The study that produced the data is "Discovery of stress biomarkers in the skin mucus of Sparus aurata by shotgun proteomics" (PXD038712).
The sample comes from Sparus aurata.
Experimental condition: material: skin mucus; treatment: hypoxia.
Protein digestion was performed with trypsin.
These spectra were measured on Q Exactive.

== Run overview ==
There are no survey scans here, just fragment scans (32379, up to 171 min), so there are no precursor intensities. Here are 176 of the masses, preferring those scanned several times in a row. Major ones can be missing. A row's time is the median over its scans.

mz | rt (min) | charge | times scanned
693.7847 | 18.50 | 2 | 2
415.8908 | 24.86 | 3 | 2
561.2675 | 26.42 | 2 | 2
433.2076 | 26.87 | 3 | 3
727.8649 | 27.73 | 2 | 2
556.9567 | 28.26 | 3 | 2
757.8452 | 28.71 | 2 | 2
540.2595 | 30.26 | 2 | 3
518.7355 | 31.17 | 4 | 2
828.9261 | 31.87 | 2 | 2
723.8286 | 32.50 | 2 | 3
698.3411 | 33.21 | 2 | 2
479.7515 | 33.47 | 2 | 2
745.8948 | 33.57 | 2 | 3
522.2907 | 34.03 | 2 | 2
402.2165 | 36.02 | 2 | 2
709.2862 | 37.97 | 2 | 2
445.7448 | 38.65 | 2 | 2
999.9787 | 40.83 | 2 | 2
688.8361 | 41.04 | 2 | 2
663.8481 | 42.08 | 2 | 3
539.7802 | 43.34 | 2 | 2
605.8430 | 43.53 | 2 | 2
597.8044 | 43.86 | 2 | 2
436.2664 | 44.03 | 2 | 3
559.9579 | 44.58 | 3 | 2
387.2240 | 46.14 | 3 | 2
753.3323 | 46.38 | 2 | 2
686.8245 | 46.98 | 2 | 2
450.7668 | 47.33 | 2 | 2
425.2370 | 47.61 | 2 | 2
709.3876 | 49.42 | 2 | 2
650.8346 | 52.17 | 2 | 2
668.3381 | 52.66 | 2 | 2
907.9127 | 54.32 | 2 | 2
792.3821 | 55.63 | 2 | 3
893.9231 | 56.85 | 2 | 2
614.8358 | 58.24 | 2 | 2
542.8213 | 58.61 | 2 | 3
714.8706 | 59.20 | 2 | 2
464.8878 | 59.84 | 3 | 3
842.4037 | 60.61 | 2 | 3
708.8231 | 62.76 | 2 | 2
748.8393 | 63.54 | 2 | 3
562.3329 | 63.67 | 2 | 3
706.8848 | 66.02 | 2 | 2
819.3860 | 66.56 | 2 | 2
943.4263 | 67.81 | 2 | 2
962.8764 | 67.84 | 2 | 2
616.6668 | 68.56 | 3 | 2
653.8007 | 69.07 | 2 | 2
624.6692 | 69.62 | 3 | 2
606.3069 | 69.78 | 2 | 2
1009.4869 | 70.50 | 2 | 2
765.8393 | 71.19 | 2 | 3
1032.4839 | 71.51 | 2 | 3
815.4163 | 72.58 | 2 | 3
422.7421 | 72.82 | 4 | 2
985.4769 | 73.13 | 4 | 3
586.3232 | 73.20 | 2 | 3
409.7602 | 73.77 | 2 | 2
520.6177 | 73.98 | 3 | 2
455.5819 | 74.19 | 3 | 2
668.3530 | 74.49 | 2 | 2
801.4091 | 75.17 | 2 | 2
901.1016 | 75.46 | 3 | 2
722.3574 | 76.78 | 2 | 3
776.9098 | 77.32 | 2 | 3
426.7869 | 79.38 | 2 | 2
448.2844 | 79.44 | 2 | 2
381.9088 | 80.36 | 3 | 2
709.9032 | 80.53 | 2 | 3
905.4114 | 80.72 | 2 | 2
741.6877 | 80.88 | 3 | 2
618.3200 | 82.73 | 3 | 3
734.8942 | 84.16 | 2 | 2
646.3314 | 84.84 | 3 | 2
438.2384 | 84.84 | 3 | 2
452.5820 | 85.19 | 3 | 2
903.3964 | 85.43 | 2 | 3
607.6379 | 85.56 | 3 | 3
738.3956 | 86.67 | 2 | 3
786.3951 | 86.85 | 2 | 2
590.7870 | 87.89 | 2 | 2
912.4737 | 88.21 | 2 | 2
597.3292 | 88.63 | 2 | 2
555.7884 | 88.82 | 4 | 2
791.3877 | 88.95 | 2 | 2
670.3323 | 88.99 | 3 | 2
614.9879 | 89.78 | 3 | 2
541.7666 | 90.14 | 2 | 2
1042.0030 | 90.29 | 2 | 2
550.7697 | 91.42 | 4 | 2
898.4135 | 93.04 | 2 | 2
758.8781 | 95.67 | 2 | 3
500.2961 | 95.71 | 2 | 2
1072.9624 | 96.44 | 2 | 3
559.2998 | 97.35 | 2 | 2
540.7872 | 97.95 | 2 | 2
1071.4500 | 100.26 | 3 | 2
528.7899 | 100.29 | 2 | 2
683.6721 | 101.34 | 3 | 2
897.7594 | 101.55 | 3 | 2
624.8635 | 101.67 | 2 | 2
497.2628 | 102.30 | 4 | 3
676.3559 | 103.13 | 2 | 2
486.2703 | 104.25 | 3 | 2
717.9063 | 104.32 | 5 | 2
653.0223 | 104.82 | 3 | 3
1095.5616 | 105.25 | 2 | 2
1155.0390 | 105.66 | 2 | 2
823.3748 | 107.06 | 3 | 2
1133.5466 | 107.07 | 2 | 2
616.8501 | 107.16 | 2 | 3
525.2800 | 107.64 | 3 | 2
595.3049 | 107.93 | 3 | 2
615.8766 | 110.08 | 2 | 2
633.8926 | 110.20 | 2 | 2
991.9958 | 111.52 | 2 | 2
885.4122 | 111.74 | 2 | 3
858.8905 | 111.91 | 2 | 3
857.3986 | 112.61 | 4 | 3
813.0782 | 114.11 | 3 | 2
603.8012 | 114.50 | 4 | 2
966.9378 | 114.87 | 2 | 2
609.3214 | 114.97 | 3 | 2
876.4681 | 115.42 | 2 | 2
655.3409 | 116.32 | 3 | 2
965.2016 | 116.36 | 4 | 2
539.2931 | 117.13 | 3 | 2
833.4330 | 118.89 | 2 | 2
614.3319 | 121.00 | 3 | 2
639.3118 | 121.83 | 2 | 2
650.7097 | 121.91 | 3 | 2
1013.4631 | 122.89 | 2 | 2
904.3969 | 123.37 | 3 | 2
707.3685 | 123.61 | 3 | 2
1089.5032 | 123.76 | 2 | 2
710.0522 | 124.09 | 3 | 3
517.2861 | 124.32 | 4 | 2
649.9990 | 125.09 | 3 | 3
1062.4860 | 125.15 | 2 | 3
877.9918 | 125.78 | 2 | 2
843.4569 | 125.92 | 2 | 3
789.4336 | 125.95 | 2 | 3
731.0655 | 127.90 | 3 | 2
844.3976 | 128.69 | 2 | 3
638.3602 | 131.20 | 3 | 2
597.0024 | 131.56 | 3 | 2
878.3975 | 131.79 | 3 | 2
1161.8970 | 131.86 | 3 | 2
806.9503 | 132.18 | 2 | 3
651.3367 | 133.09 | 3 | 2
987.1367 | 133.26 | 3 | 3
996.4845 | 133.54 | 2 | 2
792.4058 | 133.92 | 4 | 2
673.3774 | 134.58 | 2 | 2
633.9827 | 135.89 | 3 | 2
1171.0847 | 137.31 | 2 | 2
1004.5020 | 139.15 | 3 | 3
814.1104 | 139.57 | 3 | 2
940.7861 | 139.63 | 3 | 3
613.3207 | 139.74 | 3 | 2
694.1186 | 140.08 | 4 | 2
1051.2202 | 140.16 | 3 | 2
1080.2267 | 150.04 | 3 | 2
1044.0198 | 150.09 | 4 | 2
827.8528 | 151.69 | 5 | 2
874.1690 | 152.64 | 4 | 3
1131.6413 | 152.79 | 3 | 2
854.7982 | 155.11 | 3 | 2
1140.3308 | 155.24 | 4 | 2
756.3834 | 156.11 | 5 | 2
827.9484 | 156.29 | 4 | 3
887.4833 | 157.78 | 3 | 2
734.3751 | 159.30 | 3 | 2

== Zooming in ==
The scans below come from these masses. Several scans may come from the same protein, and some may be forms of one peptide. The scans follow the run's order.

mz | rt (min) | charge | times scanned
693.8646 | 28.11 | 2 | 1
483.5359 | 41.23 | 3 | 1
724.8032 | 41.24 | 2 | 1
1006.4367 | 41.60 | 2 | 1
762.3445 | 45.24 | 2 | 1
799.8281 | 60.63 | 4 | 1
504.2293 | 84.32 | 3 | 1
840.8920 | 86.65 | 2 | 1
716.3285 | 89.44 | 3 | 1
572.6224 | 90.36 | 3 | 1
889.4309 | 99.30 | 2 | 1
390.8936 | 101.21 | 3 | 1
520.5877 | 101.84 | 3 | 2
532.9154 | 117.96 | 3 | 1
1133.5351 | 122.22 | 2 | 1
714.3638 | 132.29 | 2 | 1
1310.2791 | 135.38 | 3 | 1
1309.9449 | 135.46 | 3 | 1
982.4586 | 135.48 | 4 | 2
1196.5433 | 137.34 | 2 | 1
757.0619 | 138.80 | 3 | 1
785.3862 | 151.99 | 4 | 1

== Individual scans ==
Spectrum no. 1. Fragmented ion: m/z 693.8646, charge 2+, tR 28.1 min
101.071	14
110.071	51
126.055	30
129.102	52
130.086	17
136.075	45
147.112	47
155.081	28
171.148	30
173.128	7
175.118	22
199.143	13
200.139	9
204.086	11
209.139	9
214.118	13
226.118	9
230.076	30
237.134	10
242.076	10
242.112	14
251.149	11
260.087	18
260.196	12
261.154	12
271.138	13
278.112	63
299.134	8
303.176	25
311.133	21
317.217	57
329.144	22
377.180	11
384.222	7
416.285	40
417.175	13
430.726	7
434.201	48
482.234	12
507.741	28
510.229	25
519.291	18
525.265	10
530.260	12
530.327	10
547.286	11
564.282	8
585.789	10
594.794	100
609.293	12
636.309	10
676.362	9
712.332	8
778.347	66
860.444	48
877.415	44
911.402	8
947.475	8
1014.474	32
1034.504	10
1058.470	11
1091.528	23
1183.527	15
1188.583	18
Labelled peaks: 129.102 = y1-H2O, 130.086 = y1-NH3, 147.112 = y1, 171.148 = a2, 199.143 = b2, 242.112 = internal PGS, 261.154 = y2, 329.144 = internal PGSS, 430.726 = y8(2+), 585.789 = y12-H2O(2+), 594.794 = y12(2+), 676.362 = y6, 860.444 = y8, 947.475 = y9, 1034.504 = y10, 1091.528 = y11, 1188.583 = y12
Match: VVPGSSPSSNLTNK
Conf.: firm, 99%
Source protein: Zinc finger protein 839 (znf839, A0A671YJP6)

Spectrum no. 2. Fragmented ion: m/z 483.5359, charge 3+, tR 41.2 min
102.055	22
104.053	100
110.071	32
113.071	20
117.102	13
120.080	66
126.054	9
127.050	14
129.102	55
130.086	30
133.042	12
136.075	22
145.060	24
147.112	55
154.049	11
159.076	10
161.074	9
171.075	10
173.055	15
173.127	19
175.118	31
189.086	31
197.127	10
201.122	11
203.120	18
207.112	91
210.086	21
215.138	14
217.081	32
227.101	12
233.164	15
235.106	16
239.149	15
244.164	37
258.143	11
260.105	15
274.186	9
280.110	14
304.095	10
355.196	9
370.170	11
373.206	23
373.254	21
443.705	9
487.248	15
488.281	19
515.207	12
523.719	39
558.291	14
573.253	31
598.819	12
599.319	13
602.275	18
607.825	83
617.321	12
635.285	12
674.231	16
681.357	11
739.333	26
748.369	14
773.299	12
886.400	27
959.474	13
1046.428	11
Labelled peaks: 102.055 = immonium E, 104.053 = immonium M, 110.071 = immonium H, 120.080 = immonium F, 129.102 = y1-H2O, 130.086 = y1-NH3, 133.042 = immonium C(cam), 145.060 = a2, 147.112 = y1, 173.055 = b2, 258.143 = y2-H2O, 304.095 = b3, 355.196 = y3-H2O, 370.170 = y6(2+), 373.206 = y3, 443.705 = y7(2+), 487.248 = y4, 515.207 = y8-NH3(2+), 523.719 = y8(2+), 573.253 = y9(2+), 602.275 = y5, 739.333 = y6, 886.400 = y7, 1046.428 = y8
Match: DGMVC[+57.0215]FHDNPEK
Conf.: firm, 99%
Source protein: COP9 signalosome complex subunit 3 (COPS3, A0A671Y8B0)

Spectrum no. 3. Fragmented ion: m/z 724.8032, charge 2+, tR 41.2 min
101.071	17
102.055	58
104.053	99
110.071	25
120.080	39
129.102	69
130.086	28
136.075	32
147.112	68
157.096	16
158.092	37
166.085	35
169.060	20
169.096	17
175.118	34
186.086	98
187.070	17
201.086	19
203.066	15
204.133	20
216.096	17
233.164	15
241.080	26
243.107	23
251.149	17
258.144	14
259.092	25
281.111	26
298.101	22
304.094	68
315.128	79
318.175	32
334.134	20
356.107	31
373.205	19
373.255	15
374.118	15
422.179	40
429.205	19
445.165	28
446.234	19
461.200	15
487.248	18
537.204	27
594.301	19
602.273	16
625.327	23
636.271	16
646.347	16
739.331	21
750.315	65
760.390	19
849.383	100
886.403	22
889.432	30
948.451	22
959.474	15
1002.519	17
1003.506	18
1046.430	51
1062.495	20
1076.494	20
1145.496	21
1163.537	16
Same neutral mass as scan 2, in a different charge state and at about the same time. The peaks in common include scan 2's b3, y1, y3, y4, y5, y6, y7 and y8.
Labelled peaks: 102.055 = immonium E, 104.053 = immonium M, 110.071 = immonium H, 120.080 = immonium F, 129.102 = y1-H2O, 130.086 = y1-NH3, 147.112 = y1, 258.144 = y2-H2O, 304.094 = b3, 373.205 = y3, 445.165 = internal C[+57.0215]FH, 487.248 = y4, 602.273 = y5, 739.331 = y6, 886.403 = y7, 1046.430 = y8, 1145.496 = y9
Match: DGMVC[+57.0215]FHDNPEK
Conf.: firm, 99%
Source protein: COP9 signalosome complex subunit 3 (COPS3, A0A671Y8B0)
Likely co-fragmented peptide: VGETNVVNVDC[+57.0215]SR (2+, m/z 724.84): 157.096 = b2, 175.118 = y1, 422.179 = y3, 537.204 = y4, 636.271 = y5, 750.315 = y6, 849.383 = y7, 948.451 = y8, 1062.495 = y9, 1163.537 = y10

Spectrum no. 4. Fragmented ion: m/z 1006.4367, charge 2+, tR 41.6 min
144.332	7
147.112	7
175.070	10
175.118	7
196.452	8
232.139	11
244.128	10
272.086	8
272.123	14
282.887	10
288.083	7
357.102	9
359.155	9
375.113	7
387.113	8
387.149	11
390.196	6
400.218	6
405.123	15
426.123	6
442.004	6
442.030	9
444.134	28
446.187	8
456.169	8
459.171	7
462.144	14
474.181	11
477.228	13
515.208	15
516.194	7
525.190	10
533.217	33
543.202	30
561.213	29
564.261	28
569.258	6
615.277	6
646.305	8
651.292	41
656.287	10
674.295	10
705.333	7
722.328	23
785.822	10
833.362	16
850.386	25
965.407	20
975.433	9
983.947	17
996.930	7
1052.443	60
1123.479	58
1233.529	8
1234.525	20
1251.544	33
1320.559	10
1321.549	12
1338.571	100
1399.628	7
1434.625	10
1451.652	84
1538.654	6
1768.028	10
Labelled peaks: 147.112 = y1, 175.070 = b2, 272.086 = b3-H2O, 272.123 = internal DGV, 288.083 = internal DDG, 375.113 = internal SDDG, 387.113 = b4-H2O, 387.149 = internal DDGV, 390.196 = y3, 400.218 = internal LSQA, 405.123 = b4, 444.134 = b5-H2O, 462.144 = b5, 477.228 = y4, 533.217 = a6, 543.202 = b6-H2O, 561.213 = b6, 564.261 = y5, 646.305 = a7, 651.292 = y6, 656.287 = b7-H2O, 674.295 = b7, 722.328 = y7, 833.362 = y8-NH3, 850.386 = y8, 965.407 = y9, 1052.443 = y10, 1123.479 = y11, 1233.529 = y12-H2O, 1251.544 = y12, 1320.559 = y13-H2O, 1321.549 = y13-NH3, 1338.571 = y13, 1434.625 = y14-NH3, 1451.652 = y14
Match: SSDDGVLSQASDQASSSNEK
Conf.: firm, 99%
Source protein: Zona occludens protein 1 (TJP1, A0A671VA51)

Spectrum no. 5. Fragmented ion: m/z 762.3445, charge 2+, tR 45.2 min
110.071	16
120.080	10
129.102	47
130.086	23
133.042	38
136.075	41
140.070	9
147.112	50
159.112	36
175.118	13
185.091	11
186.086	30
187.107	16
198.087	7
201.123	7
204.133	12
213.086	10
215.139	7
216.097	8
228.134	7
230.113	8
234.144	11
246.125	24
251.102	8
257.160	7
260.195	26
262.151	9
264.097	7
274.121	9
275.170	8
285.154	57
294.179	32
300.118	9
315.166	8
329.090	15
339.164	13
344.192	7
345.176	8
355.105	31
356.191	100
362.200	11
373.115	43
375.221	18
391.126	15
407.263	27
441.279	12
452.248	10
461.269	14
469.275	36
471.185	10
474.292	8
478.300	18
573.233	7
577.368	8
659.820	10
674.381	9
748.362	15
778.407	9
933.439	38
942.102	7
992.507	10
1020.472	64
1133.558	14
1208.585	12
Labelled peaks: 129.102 = y1-H2O, 130.086 = y1-NH3, 133.042 = immonium C(cam), 147.112 = y1, 213.086 = b2-H2O, 260.195 = y2, 373.115 = b3-H2O, 375.221 = y3, 391.126 = b3, 474.292 = y4, 573.233 = b5-H2O, 748.362 = y6, 933.439 = y8, 1020.472 = y9, 1133.558 = y10
Match: ETC[+57.0215]LSGQNC[+57.0215]VDLK
Conf.: firm, 99%
Source protein: Rho GTPase activating protein 5 (ARHGAP5, A0A671VYX3)

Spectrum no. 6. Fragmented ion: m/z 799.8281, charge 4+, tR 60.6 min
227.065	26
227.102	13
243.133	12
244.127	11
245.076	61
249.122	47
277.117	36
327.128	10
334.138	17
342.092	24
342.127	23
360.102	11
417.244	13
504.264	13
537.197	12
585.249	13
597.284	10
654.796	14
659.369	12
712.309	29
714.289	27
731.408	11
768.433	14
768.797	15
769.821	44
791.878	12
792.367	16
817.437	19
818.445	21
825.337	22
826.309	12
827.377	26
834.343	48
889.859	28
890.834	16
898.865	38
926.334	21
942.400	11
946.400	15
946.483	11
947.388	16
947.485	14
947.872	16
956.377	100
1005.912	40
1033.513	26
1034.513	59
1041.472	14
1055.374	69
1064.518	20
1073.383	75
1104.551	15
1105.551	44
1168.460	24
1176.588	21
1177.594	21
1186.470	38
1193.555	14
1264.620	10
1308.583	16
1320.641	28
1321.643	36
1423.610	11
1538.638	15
Labelled peaks: -
Match: unassigned
A peptide near this m/z would explain some peaks: FEGSAASESALEQAAK (2+, m/z 798.38): 277.117 = b2, 334.138 = b3, 417.244 = y4, 659.369 = y6, 817.437 = y8, 946.483 = y9, 1033.513 = y10, 1104.551 = y11

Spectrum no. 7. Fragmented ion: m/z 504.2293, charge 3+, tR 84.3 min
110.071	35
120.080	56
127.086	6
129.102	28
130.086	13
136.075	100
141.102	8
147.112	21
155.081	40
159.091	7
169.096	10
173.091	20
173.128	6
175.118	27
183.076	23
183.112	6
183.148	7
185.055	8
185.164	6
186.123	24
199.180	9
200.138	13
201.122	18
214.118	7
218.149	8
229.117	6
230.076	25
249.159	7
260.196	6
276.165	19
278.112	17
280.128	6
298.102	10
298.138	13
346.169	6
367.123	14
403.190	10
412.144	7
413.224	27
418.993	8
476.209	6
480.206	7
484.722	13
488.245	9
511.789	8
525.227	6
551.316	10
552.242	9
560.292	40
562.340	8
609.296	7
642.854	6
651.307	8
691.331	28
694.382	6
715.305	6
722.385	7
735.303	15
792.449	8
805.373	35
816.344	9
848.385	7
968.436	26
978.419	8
Labelled peaks: 110.071 = immonium H, 120.080 = immonium F, 136.075 = immonium Y, 173.091 = a2, 175.118 = y1, 183.076 = b2-H2O, 230.076 = internal DN, 276.165 = y2, 278.112 = internal YN, 298.102 = b3-H2O, 346.169 = y5(2+), 403.190 = y6(2+), 412.144 = b4-H2O, 413.224 = y3, 476.209 = y7-NH3(2+), 484.722 = y7(2+), 525.227 = b5-H2O, 560.292 = y4, 691.331 = y5, 805.373 = y6, 968.436 = y7
Match: EADNIYNMFHTR
Conf.: firm, 99%
Source protein: a variant or close relative of HD domain-containing protein (LOC115585100, A0A671W541)

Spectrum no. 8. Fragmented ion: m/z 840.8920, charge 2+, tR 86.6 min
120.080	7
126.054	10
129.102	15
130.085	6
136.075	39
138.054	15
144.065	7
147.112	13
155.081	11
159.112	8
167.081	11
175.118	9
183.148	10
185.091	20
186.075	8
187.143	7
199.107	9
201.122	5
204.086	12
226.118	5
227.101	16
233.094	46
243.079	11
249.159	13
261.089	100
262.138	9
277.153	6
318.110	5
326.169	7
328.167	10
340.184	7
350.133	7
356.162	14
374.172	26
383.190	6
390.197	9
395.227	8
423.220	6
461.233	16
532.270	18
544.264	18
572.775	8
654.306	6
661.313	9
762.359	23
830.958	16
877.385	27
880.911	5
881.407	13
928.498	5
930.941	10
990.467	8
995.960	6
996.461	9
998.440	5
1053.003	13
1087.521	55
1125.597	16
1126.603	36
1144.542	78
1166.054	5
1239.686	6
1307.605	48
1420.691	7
Labelled peaks: 129.102 = y1-H2O, 130.085 = y1-NH3, 136.075 = immonium Y, 147.112 = y1, 155.081 = internal GP, 233.094 = a2, 243.079 = b2-H2O, 249.159 = internal IY-CO, 261.089 = b2, 262.138 = y2, 277.153 = internal IY, 326.169 = internal PLD, 356.162 = b3-H2O, 374.172 = b3, 383.190 = internal GPLD, 390.197 = y3, 461.233 = y4, 532.270 = y5, 544.264 = y10(2+), 572.775 = y11(2+), 654.306 = y12(2+), 661.313 = y6, 762.359 = y7, 877.385 = y8, 990.467 = y9, 1087.521 = y10, 1144.542 = y11, 1307.605 = y12, 1420.691 = y13
Match: EMIYGPLDTEAAQDK
Conf.: firm, 99%
Source protein: a variant or close relative of HD domain-containing protein (LOC115585100, A0A671W541)

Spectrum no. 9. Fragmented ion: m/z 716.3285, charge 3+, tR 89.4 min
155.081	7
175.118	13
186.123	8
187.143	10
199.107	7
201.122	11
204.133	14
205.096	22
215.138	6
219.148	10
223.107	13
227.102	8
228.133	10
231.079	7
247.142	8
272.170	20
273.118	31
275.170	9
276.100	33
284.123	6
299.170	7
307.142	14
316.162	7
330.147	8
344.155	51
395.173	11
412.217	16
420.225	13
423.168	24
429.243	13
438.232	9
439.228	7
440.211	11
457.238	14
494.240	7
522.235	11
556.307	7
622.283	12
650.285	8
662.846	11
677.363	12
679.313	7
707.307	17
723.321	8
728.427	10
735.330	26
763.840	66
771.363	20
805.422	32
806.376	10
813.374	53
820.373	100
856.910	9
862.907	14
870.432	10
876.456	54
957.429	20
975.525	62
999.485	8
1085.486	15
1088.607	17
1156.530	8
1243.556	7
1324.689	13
Labelled peaks: 175.118 = y1, 276.100 = b3, 284.123 = internal GPE, 395.173 = a4, 423.168 = b4, 494.240 = a5, 522.235 = b5, 622.283 = y12(2+), 723.321 = y6, 735.330 = y14(2+), 763.840 = y15(2+), 813.374 = y16(2+), 820.373 = y7, 862.907 = y17(2+), 957.429 = y8, 1085.486 = y10, 1156.530 = y11, 1243.556 = y12
Match: SGMFVVGPESAGAHPGPAC[+57.0215]YR
Conf.: firm, 99%
Source protein: 5-oxoprolinase, ATP-hydrolysing (OPLAH, A0A671WEW8)

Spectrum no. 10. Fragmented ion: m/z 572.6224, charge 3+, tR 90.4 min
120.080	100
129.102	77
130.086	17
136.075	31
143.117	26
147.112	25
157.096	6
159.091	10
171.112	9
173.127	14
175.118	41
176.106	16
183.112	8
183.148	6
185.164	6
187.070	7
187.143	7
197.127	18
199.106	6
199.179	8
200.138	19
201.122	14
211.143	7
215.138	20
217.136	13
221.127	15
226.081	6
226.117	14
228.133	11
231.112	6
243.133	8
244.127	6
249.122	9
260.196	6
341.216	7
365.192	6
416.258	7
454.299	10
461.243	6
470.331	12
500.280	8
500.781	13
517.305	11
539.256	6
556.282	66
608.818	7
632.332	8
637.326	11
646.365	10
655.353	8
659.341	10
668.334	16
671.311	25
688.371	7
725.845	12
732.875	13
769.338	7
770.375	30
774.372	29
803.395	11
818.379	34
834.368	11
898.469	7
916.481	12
Labelled peaks: 120.080 = immonium F, 136.075 = immonium Y, 175.118 = y1, 539.256 = b5-NH3, 556.282 = b5, 655.353 = b6, 671.311 = y5, 770.375 = b7, 818.379 = y6, 898.469 = b8
Match: RNGIDVDKFDYFAR
Conf.: good, 90%
Source protein: HD domain-containing protein (LOC115585100, A0A671W541)
Likely co-fragmented peptide: GIPDDRDGLFDTIQR (3+, m/z 573.29): 171.112 = b2, 416.258 = y3, 517.305 = y4, 632.332 = y5, 769.338 = b7

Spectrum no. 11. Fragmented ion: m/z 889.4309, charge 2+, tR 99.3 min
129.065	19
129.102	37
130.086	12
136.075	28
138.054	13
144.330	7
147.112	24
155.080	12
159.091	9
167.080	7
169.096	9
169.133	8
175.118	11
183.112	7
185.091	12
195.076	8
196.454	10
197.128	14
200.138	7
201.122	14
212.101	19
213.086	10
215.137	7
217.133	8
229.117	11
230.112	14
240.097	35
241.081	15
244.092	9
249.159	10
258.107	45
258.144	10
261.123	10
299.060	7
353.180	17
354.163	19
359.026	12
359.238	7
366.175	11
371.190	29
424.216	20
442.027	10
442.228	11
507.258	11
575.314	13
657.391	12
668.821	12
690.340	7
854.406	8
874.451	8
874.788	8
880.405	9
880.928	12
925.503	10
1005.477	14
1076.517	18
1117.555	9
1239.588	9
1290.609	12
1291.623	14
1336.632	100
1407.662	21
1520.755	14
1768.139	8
Labelled peaks: 136.075 = immonium Y, 169.096 = internal AP, 175.118 = y1, 183.112 = internal SL-H2O, 201.122 = internal SL, 229.117 = internal LD, 230.112 = a2, 240.097 = b2-H2O, 241.081 = b2-NH3, 258.107 = b2, 261.123 = internal PY, 353.180 = b3-H2O, 354.163 = b3-NH3, 359.238 = y3, 371.190 = b3, 424.216 = b4-H2O, 442.228 = b4, 575.314 = y5, 668.821 = y12(2+), 690.340 = y6, 880.928 = precursor-NH3(2+), 1005.477 = y9, 1076.517 = y10, 1239.588 = y11, 1336.632 = y12, 1407.662 = y13, 1520.755 = y14
Match: QELAPYADSLDSEALR
Conf.: firm, 99%
Source protein: Apolipoprotein A-I-like (LOC115566756, A0A671WM32)

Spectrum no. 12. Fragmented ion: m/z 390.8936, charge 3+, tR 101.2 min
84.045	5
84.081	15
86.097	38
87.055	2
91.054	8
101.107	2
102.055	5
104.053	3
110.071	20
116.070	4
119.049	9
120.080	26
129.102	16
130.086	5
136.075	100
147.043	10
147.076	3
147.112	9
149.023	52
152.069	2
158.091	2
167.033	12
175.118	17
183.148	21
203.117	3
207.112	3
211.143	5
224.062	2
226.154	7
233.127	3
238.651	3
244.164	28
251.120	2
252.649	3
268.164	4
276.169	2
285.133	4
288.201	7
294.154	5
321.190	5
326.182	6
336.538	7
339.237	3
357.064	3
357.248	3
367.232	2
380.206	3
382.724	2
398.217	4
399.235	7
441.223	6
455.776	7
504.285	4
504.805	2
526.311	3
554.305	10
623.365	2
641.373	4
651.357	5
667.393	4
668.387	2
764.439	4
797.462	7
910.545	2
Labelled peaks: 84.081 = immonium K-NH3, 86.097 = immonium L/I, 101.107 = immonium K, 110.071 = immonium H, 120.080 = immonium F, 129.102 = y1-H2O, 130.086 = y1-NH3, 136.075 = immonium Y, 147.112 = y1, 183.148 = internal PL-CO, 211.143 = internal PL, 226.154 = y2-H2O, 233.127 = a2, 244.164 = y2, 268.164 = internal PLG, 285.133 = internal HF, 294.154 = internal GVH, 321.190 = y5(2+), 336.538 = y9(3+), 339.237 = y3-H2O, 357.248 = y3, 367.232 = internal PLGV, 398.217 = internal HFL, 399.235 = y7(2+), 441.223 = internal GVHF, 455.776 = y8(2+), 641.373 = y5, 651.357 = internal PLGVHF, 797.462 = y7, 910.545 = y8
Match: YPLGVHFLPK
Conf.: firm, 99%
Source protein: adenosylhomocysteinase (AHCY, A0A671UQ44)

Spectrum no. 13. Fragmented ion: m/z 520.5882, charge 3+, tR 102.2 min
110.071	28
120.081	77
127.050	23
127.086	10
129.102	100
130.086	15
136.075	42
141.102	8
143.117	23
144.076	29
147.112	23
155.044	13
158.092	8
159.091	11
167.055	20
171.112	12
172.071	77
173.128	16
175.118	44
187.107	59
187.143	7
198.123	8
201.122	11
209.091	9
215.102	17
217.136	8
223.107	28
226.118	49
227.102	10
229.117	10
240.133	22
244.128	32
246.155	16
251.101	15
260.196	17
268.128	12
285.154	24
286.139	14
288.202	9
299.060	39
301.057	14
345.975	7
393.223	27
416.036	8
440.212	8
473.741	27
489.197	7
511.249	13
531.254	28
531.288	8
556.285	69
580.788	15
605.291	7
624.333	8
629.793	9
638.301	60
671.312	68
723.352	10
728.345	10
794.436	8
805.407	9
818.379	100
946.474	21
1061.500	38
Relative to scan 10, this peptide measures about 156.10 Da lighter. Recurring here: scan 10's y1, y5 and y6.
Labelled peaks: 120.081 = immonium F, 136.075 = immonium Y, 143.117 = internal GI-CO, 144.076 = a2, 155.044 = b2-NH3, 158.092 = y1-NH3, 171.112 = internal GI, 172.071 = b2, 175.118 = y1, 187.107 = internal DV-CO, 201.122 = internal ID-CO, 215.102 = internal DV, 229.117 = internal ID, 244.128 = internal DK, 246.155 = y2, 268.128 = b3-NH3, 285.154 = b3, 286.139 = internal GID, 393.223 = y3, 473.741 = y7(2+), 531.254 = y8(2+), 556.285 = y4, 580.788 = y9(2+), 629.793 = y10-NH3(2+), 638.301 = y10(2+), 671.312 = y5, 723.352 = y12(2+), 818.379 = y6, 946.474 = y7, 1061.500 = y8
Match: NGIDVDKFDYFAR
Conf.: firm, 99%
Source protein: HD domain-containing protein (LOC115585100, A0A671W541)

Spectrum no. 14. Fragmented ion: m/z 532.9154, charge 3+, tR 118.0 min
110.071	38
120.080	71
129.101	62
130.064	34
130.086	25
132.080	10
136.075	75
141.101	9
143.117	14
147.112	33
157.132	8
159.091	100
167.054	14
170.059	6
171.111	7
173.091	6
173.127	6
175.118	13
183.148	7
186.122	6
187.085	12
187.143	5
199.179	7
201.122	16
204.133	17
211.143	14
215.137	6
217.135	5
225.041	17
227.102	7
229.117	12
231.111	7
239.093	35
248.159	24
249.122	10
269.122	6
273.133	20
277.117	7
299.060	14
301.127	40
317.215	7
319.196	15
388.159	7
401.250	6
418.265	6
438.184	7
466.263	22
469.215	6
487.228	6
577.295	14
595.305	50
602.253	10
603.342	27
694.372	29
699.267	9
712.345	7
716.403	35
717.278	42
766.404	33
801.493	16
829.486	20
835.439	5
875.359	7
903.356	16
Labelled peaks: 110.071 = immonium H, 120.080 = immonium F, 129.101 = y1-H2O, 130.086 = y1-NH3, 136.075 = immonium Y, 147.112 = y1, 159.091 = immonium W, 173.091 = internal AT, 201.122 = internal VE-CO, 229.117 = internal VE, 248.159 = y2, 249.122 = internal EF-CO, 273.133 = a2, 277.117 = internal EF, 301.127 = b2, 319.196 = y3, 388.159 = b3, 466.263 = y4, 469.215 = b4-H2O, 487.228 = b4, 577.295 = y5-H2O, 595.305 = y5, 602.253 = b5, 694.372 = y6, 699.267 = b6-H2O, 717.278 = b6, 875.359 = a7, 903.356 = b7
Match: HYSVDDWVEFATK
Conf.: firm, 99%
Source protein: GMP reductase (GMPR2, A0A671UPA9)

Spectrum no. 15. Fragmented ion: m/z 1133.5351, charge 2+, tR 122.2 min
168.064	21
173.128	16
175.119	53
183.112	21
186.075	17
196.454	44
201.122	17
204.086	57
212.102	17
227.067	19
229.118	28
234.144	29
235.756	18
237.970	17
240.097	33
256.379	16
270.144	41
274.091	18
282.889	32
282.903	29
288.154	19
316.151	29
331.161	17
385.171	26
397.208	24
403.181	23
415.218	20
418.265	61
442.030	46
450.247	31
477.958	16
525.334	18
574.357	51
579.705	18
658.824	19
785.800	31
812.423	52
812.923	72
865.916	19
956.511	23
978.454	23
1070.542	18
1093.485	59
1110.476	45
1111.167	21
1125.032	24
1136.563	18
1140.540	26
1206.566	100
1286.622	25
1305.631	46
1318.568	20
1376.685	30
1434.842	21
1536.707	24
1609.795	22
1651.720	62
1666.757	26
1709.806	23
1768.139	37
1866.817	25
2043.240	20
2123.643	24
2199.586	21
Labelled peaks: 173.128 = a2, 183.112 = b2-H2O, 201.122 = b2, 234.144 = y2, 270.144 = b3-H2O, 288.154 = b3, 316.151 = internal SLD, 403.181 = internal SSLD, 415.218 = internal SLDV, 418.265 = y4, 574.357 = y6, 978.454 = y9, 1093.485 = y10, 1125.032 = precursor-NH3(2+), 1206.566 = y11, 1305.631 = y12, 1376.685 = y13, 1536.707 = y14, 1651.720 = y15
Match: LSSLDVDC[+57.0215]AVLDC[+57.0215]EDGVALSK
Conf.: firm, 98%
Source protein: Citramalyl-CoA lyase, mitochondrial (CLYBL, A0A671U6K9)

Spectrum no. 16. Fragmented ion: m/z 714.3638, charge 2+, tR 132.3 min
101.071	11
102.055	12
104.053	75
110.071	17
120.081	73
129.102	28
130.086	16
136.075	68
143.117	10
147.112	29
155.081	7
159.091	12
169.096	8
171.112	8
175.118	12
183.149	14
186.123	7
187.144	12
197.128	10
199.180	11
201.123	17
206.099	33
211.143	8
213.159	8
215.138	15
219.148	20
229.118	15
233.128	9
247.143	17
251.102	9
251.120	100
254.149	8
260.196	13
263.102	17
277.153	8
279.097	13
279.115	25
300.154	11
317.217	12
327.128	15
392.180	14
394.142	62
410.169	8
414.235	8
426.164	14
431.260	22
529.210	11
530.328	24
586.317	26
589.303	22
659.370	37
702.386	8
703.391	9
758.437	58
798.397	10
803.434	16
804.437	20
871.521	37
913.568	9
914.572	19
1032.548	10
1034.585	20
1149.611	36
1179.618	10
Labelled peaks: 102.055 = immonium E, 104.053 = immonium M, 120.081 = immonium F, 129.102 = y1-H2O, 130.086 = y1-NH3, 136.075 = immonium Y, 143.117 = internal GL-CO, 147.112 = y1, 171.112 = internal GL, 201.123 = internal VE-CO, 213.159 = internal LV, 229.118 = internal VE, 251.102 = internal DY-CO, 251.120 = a2, 260.196 = y2, 263.102 = internal FD, 277.153 = internal YL, 279.097 = internal DY, 279.115 = b2, 317.217 = y3, 392.180 = internal DYL, 394.142 = b3, 414.235 = y4-NH3, 426.164 = internal FDY, 431.260 = y4, 530.328 = y5, 659.370 = y6, 758.437 = y7, 871.521 = y8, 1034.585 = y9, 1149.611 = y10
Match: MFDYLVEVNGLK
Conf.: firm, 99%
Source protein: HD domain-containing protein (LOC115585100, A0A671W541)

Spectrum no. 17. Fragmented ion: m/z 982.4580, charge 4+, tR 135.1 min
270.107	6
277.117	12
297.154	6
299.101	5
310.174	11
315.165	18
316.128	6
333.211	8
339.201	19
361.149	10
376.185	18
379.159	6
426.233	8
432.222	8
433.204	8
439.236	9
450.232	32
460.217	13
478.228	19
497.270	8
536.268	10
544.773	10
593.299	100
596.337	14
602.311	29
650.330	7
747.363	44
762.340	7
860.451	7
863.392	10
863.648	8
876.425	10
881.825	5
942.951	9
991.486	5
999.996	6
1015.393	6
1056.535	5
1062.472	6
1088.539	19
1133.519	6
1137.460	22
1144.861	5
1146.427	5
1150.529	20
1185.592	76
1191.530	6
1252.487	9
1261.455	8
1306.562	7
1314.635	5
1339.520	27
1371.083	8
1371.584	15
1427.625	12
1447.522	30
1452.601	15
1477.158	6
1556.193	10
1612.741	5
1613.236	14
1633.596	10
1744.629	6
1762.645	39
Labelled peaks: 270.107 = internal PGD, 297.154 = b4-H2O, 315.165 = b4, 333.211 = y3, 339.201 = internal PQL, 426.233 = internal PQLS, 450.232 = a5, 460.217 = b5-H2O, 478.228 = b5, 497.270 = internal PQLSA, 596.337 = internal PQLSAV, 602.311 = y6, 762.340 = y7, 863.392 = y8, 1056.535 = b11-NH3, 1062.472 = y21(2+), 1133.519 = y23(2+), 1137.460 = y11, 1150.529 = y34(3+), 1252.487 = y12, 1306.562 = y26(2+), 1339.520 = y13, 1371.083 = y27(2+), 1371.584 = y27(2+) isotope, 1427.625 = y28(2+), 1452.601 = y14, 1477.158 = y29(2+), 1556.193 = y31(2+), 1612.741 = y32(2+), 1613.236 = y32(2+) isotope
Match: TGVGYPQLSAVIEC[+57.0215]ADAAHGLGGHIISDGGC[+57.0215]TC[+57.0215]PGDVSK
Conf.: good, 90%
Source protein: GMP reductase (GMPR2, A0A671UPA9)

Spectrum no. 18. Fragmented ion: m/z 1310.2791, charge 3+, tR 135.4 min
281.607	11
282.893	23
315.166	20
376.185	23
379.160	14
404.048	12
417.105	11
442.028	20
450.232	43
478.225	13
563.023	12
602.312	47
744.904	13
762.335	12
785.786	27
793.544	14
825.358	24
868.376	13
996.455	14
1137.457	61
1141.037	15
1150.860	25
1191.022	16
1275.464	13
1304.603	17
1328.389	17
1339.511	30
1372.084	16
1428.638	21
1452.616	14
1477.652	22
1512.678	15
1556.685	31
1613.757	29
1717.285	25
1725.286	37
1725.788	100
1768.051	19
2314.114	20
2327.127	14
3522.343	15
Labelled peaks: 315.166 = b4, 450.232 = a5, 478.225 = b5, 602.312 = y6, 762.335 = y7, 1137.457 = y11, 1191.022 = y24(2+), 1339.511 = y13, 1452.616 = y14, 1512.678 = y30(2+), 1725.286 = y34(2+), 1725.788 = y34(2+) isotope
Match: TGVGYPQLSAVIEC[+57.0215]ADAAHGLGGHIISDGGC[+57.0215]TC[+57.0215]PGDVSK via the M+2 peak
Conf.: tentative, 60%
Source protein: GMP reductase (GMPR2, A0A671UPA9), if the peptide is right

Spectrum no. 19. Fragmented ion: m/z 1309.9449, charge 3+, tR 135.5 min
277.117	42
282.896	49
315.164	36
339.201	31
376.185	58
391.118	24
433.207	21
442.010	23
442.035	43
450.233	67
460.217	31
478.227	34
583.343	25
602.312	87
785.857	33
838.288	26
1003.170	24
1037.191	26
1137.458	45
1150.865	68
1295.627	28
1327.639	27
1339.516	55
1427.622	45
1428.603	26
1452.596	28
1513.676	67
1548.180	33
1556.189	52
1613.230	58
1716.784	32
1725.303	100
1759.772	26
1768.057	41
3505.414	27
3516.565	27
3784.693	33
Labelled peaks: 315.164 = b4, 339.201 = internal PQL, 450.233 = a5, 460.217 = b5-H2O, 478.227 = b5, 602.312 = y6, 1137.458 = y11, 1339.516 = y13, 1427.622 = y28(2+), 1452.596 = y14, 1556.189 = y31(2+), 1716.784 = y34-NH3(2+), 1759.772 = y17
Match: TGVGYPQLSAVIEC[+57.0215]ADAAHGLGGHIISDGGC[+57.0215]TC[+57.0215]PGDVSK via the M+1 peak
Conf.: tentative, 60%
Source protein: GMP reductase (GMPR2, A0A671UPA9), if the peptide is right

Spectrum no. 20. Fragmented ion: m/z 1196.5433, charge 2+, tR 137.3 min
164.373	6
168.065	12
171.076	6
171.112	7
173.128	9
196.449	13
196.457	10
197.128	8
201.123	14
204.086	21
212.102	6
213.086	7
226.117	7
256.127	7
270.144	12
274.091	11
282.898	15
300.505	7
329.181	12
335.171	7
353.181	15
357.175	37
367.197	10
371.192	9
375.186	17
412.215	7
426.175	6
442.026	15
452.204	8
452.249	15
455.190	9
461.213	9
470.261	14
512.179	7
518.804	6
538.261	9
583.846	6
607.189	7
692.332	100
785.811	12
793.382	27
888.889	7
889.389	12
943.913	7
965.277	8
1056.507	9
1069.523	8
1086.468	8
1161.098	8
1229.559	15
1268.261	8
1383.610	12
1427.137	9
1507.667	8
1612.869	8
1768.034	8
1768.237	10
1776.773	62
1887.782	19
Labelled peaks: 171.076 = b2-H2O, 173.128 = internal SI-CO, 201.123 = internal SI, 212.102 = internal PGG, 226.117 = internal QP, 256.127 = internal TPG, 270.144 = b3-H2O, 329.181 = internal SIQ, 357.175 = b4-H2O, 367.197 = y3, 375.186 = b4, 470.261 = b5-H2O, 538.261 = y6, 692.332 = y8, 793.382 = y9, 888.889 = y17(2+), 889.389 = y17(2+) isotope, 943.913 = y18-H2O(2+), 1069.523 = y11, 1229.559 = y12, 1507.667 = y14, 1776.773 = y17
Match: TSVSIQPGDMFC[+57.0215]LYTPGGGGYGK
Conf.: good, 90%
Source protein: 5-oxoprolinase, ATP-hydrolysing (OPLAH, A0A671WEW8)

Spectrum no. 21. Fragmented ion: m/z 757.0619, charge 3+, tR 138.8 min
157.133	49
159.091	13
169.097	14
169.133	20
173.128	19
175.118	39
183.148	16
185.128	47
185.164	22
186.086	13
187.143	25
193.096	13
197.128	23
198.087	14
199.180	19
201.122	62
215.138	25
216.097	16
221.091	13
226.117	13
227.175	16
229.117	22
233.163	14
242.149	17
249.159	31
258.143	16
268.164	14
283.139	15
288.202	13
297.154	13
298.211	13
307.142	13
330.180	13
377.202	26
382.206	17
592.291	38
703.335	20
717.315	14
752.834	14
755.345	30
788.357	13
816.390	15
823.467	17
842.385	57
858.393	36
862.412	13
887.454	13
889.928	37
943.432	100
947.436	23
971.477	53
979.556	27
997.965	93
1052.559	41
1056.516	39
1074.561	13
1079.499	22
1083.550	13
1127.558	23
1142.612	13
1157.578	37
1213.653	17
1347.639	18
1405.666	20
Labelled peaks: 157.133 = a2, 185.128 = b2, 186.086 = internal AGG, 226.117 = internal GPA, 258.143 = y2-H2O, 283.139 = internal GPAG, 298.211 = b3, 377.202 = y3, 382.206 = internal PAGGV, 592.291 = y5, 823.467 = b10, 842.385 = y7, 943.432 = y8, 979.556 = b12, 1056.516 = y9, 1127.558 = y10, 1142.612 = b13, 1213.653 = b14, 1347.639 = y12
Match: AILSGPAGGVVGYAITSYSQTEK
Conf.: firm, 99%
Source protein: 5-oxoprolinase, ATP-hydrolysing (OPLAH, A0A671WEW8)

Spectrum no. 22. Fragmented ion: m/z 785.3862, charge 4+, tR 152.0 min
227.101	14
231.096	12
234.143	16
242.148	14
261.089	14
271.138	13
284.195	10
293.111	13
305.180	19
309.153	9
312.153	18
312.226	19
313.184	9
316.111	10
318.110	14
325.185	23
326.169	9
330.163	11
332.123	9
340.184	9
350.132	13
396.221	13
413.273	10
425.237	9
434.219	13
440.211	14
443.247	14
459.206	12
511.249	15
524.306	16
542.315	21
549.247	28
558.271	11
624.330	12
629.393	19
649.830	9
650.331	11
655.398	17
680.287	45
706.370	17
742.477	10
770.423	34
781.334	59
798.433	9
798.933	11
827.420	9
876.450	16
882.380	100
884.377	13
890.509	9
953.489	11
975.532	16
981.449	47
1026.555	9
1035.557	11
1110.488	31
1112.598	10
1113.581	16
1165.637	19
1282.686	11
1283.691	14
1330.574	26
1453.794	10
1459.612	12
Labelled peaks: 231.096 = internal TE, 234.143 = y2, 242.148 = internal LQ, 261.089 = internal ME, 271.138 = internal QAA, 293.111 = internal YE, 305.180 = y3, 312.153 = internal VTE-H2O, 312.226 = b3, 313.184 = internal ALQ, 316.111 = internal DEA, 318.110 = internal MEG, 325.185 = internal PIN, 326.169 = internal IDP, 330.163 = internal VTE, 332.123 = internal AME, 350.132 = internal EGY, 396.221 = internal PINA, 413.273 = b4, 434.219 = y4, 440.211 = internal DPIN, 443.247 = internal IVTE, 459.206 = internal TEID, 524.306 = b5-H2O, 542.315 = b5, 549.247 = y5, 655.398 = b6, 680.287 = y6, 770.423 = b7, 781.334 = y7, 882.380 = y8, 981.449 = y9, 1110.488 = y10, 1165.637 = b11, 1330.574 = y12, 1459.612 = y13
Match: VIVTEIDPINALQAAMEGYEVTTMDEASK
Conf.: firm, 99%
Source protein: adenosylhomocysteinase (AHCY, A0A671UQ44)

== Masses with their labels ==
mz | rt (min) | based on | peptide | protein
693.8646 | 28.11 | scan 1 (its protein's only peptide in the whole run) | VVPGSSPSSNLTNK | znf839 (rests on one peptide)
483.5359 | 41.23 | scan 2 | DGMVC[+57.0215]FHDNPEK | COPS3
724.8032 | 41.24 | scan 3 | DGMVC[+57.0215]FHDNPEK | COPS3
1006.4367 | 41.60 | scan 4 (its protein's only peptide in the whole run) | SSDDGVLSQASDQASSSNEK | TJP1 (rests on one peptide)
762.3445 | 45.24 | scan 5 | ETC[+57.0215]LSGQNC[+57.0215]VDLK | ARHGAP5
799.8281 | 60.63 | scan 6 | unlabelled | -
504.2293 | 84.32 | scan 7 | EADNIYNMFHTR | a variant or close relative of HD domain-containing protein (A0A671W541)
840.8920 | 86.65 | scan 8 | EMIYGPLDTEAAQDK | a variant or close relative of HD domain-containing protein (A0A671W541)
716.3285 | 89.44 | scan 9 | SGMFVVGPESAGAHPGPAC[+57.0215]YR | OPLAH
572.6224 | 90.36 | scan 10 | RNGIDVDKFDYFAR | HD domain-containing protein (A0A671W541)
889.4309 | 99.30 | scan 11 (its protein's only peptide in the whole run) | QELAPYADSLDSEALR | Apolipoprotein A-I-like (A0A671WM32) (rests on one peptide)
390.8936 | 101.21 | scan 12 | YPLGVHFLPK | AHCY
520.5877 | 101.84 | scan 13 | NGIDVDKFDYFAR | HD domain-containing protein (A0A671W541)
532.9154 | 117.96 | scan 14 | HYSVDDWVEFATK | GMPR2
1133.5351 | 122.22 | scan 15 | LSSLDVDC[+57.0215]AVLDC[+57.0215]EDGVALSK | CLYBL
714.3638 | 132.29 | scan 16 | MFDYLVEVNGLK | HD domain-containing protein (A0A671W541)
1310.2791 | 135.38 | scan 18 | TGVGYPQLSAVIEC[+57.0215]ADAAHGLGGHIISDGGC[+57.0215]TC[+57.0215]PGDVSK via the M+2 peak (uncertain) | GMPR2, if the peptide is right
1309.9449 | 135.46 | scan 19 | TGVGYPQLSAVIEC[+57.0215]ADAAHGLGGHIISDGGC[+57.0215]TC[+57.0215]PGDVSK via the M+1 peak (uncertain) | GMPR2, if the peptide is right
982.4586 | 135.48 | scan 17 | TGVGYPQLSAVIEC[+57.0215]ADAAHGLGGHIISDGGC[+57.0215]TC[+57.0215]PGDVSK | GMPR2
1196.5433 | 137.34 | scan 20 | TSVSIQPGDMFC[+57.0215]LYTPGGGGYGK | OPLAH
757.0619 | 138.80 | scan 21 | AILSGPAGGVVGYAITSYSQTEK | OPLAH
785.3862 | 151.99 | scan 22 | VIVTEIDPINALQAAMEGYEVTTMDEASK | AHCY

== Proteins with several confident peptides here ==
- Scans 7, 8, 10, 13 and 16: 5 peptides of HD domain-containing protein (LOC115585100, A0A671W541) or of its close relatives.
- Scans 9, 20 and 21: 3 peptides of 5-oxoprolinase, ATP-hydrolysing (OPLAH, A0A671WEW8). These scans cover residues 290-312, 369-389 and 1250-1272 of its 1307 residues.
- Scans 12 and 22: 2 peptides of adenosylhomocysteinase (AHCY, A0A671UQ44). These scans cover residues 240-268 and 380-389 of its 433 residues.
- Scans 14 and 17: 2 peptides of GMP reductase (GMPR2, A0A671UPA9). These scans cover residues 100-112 and 213-251 of its 369 residues. Scans 18 and 19 may belong here too.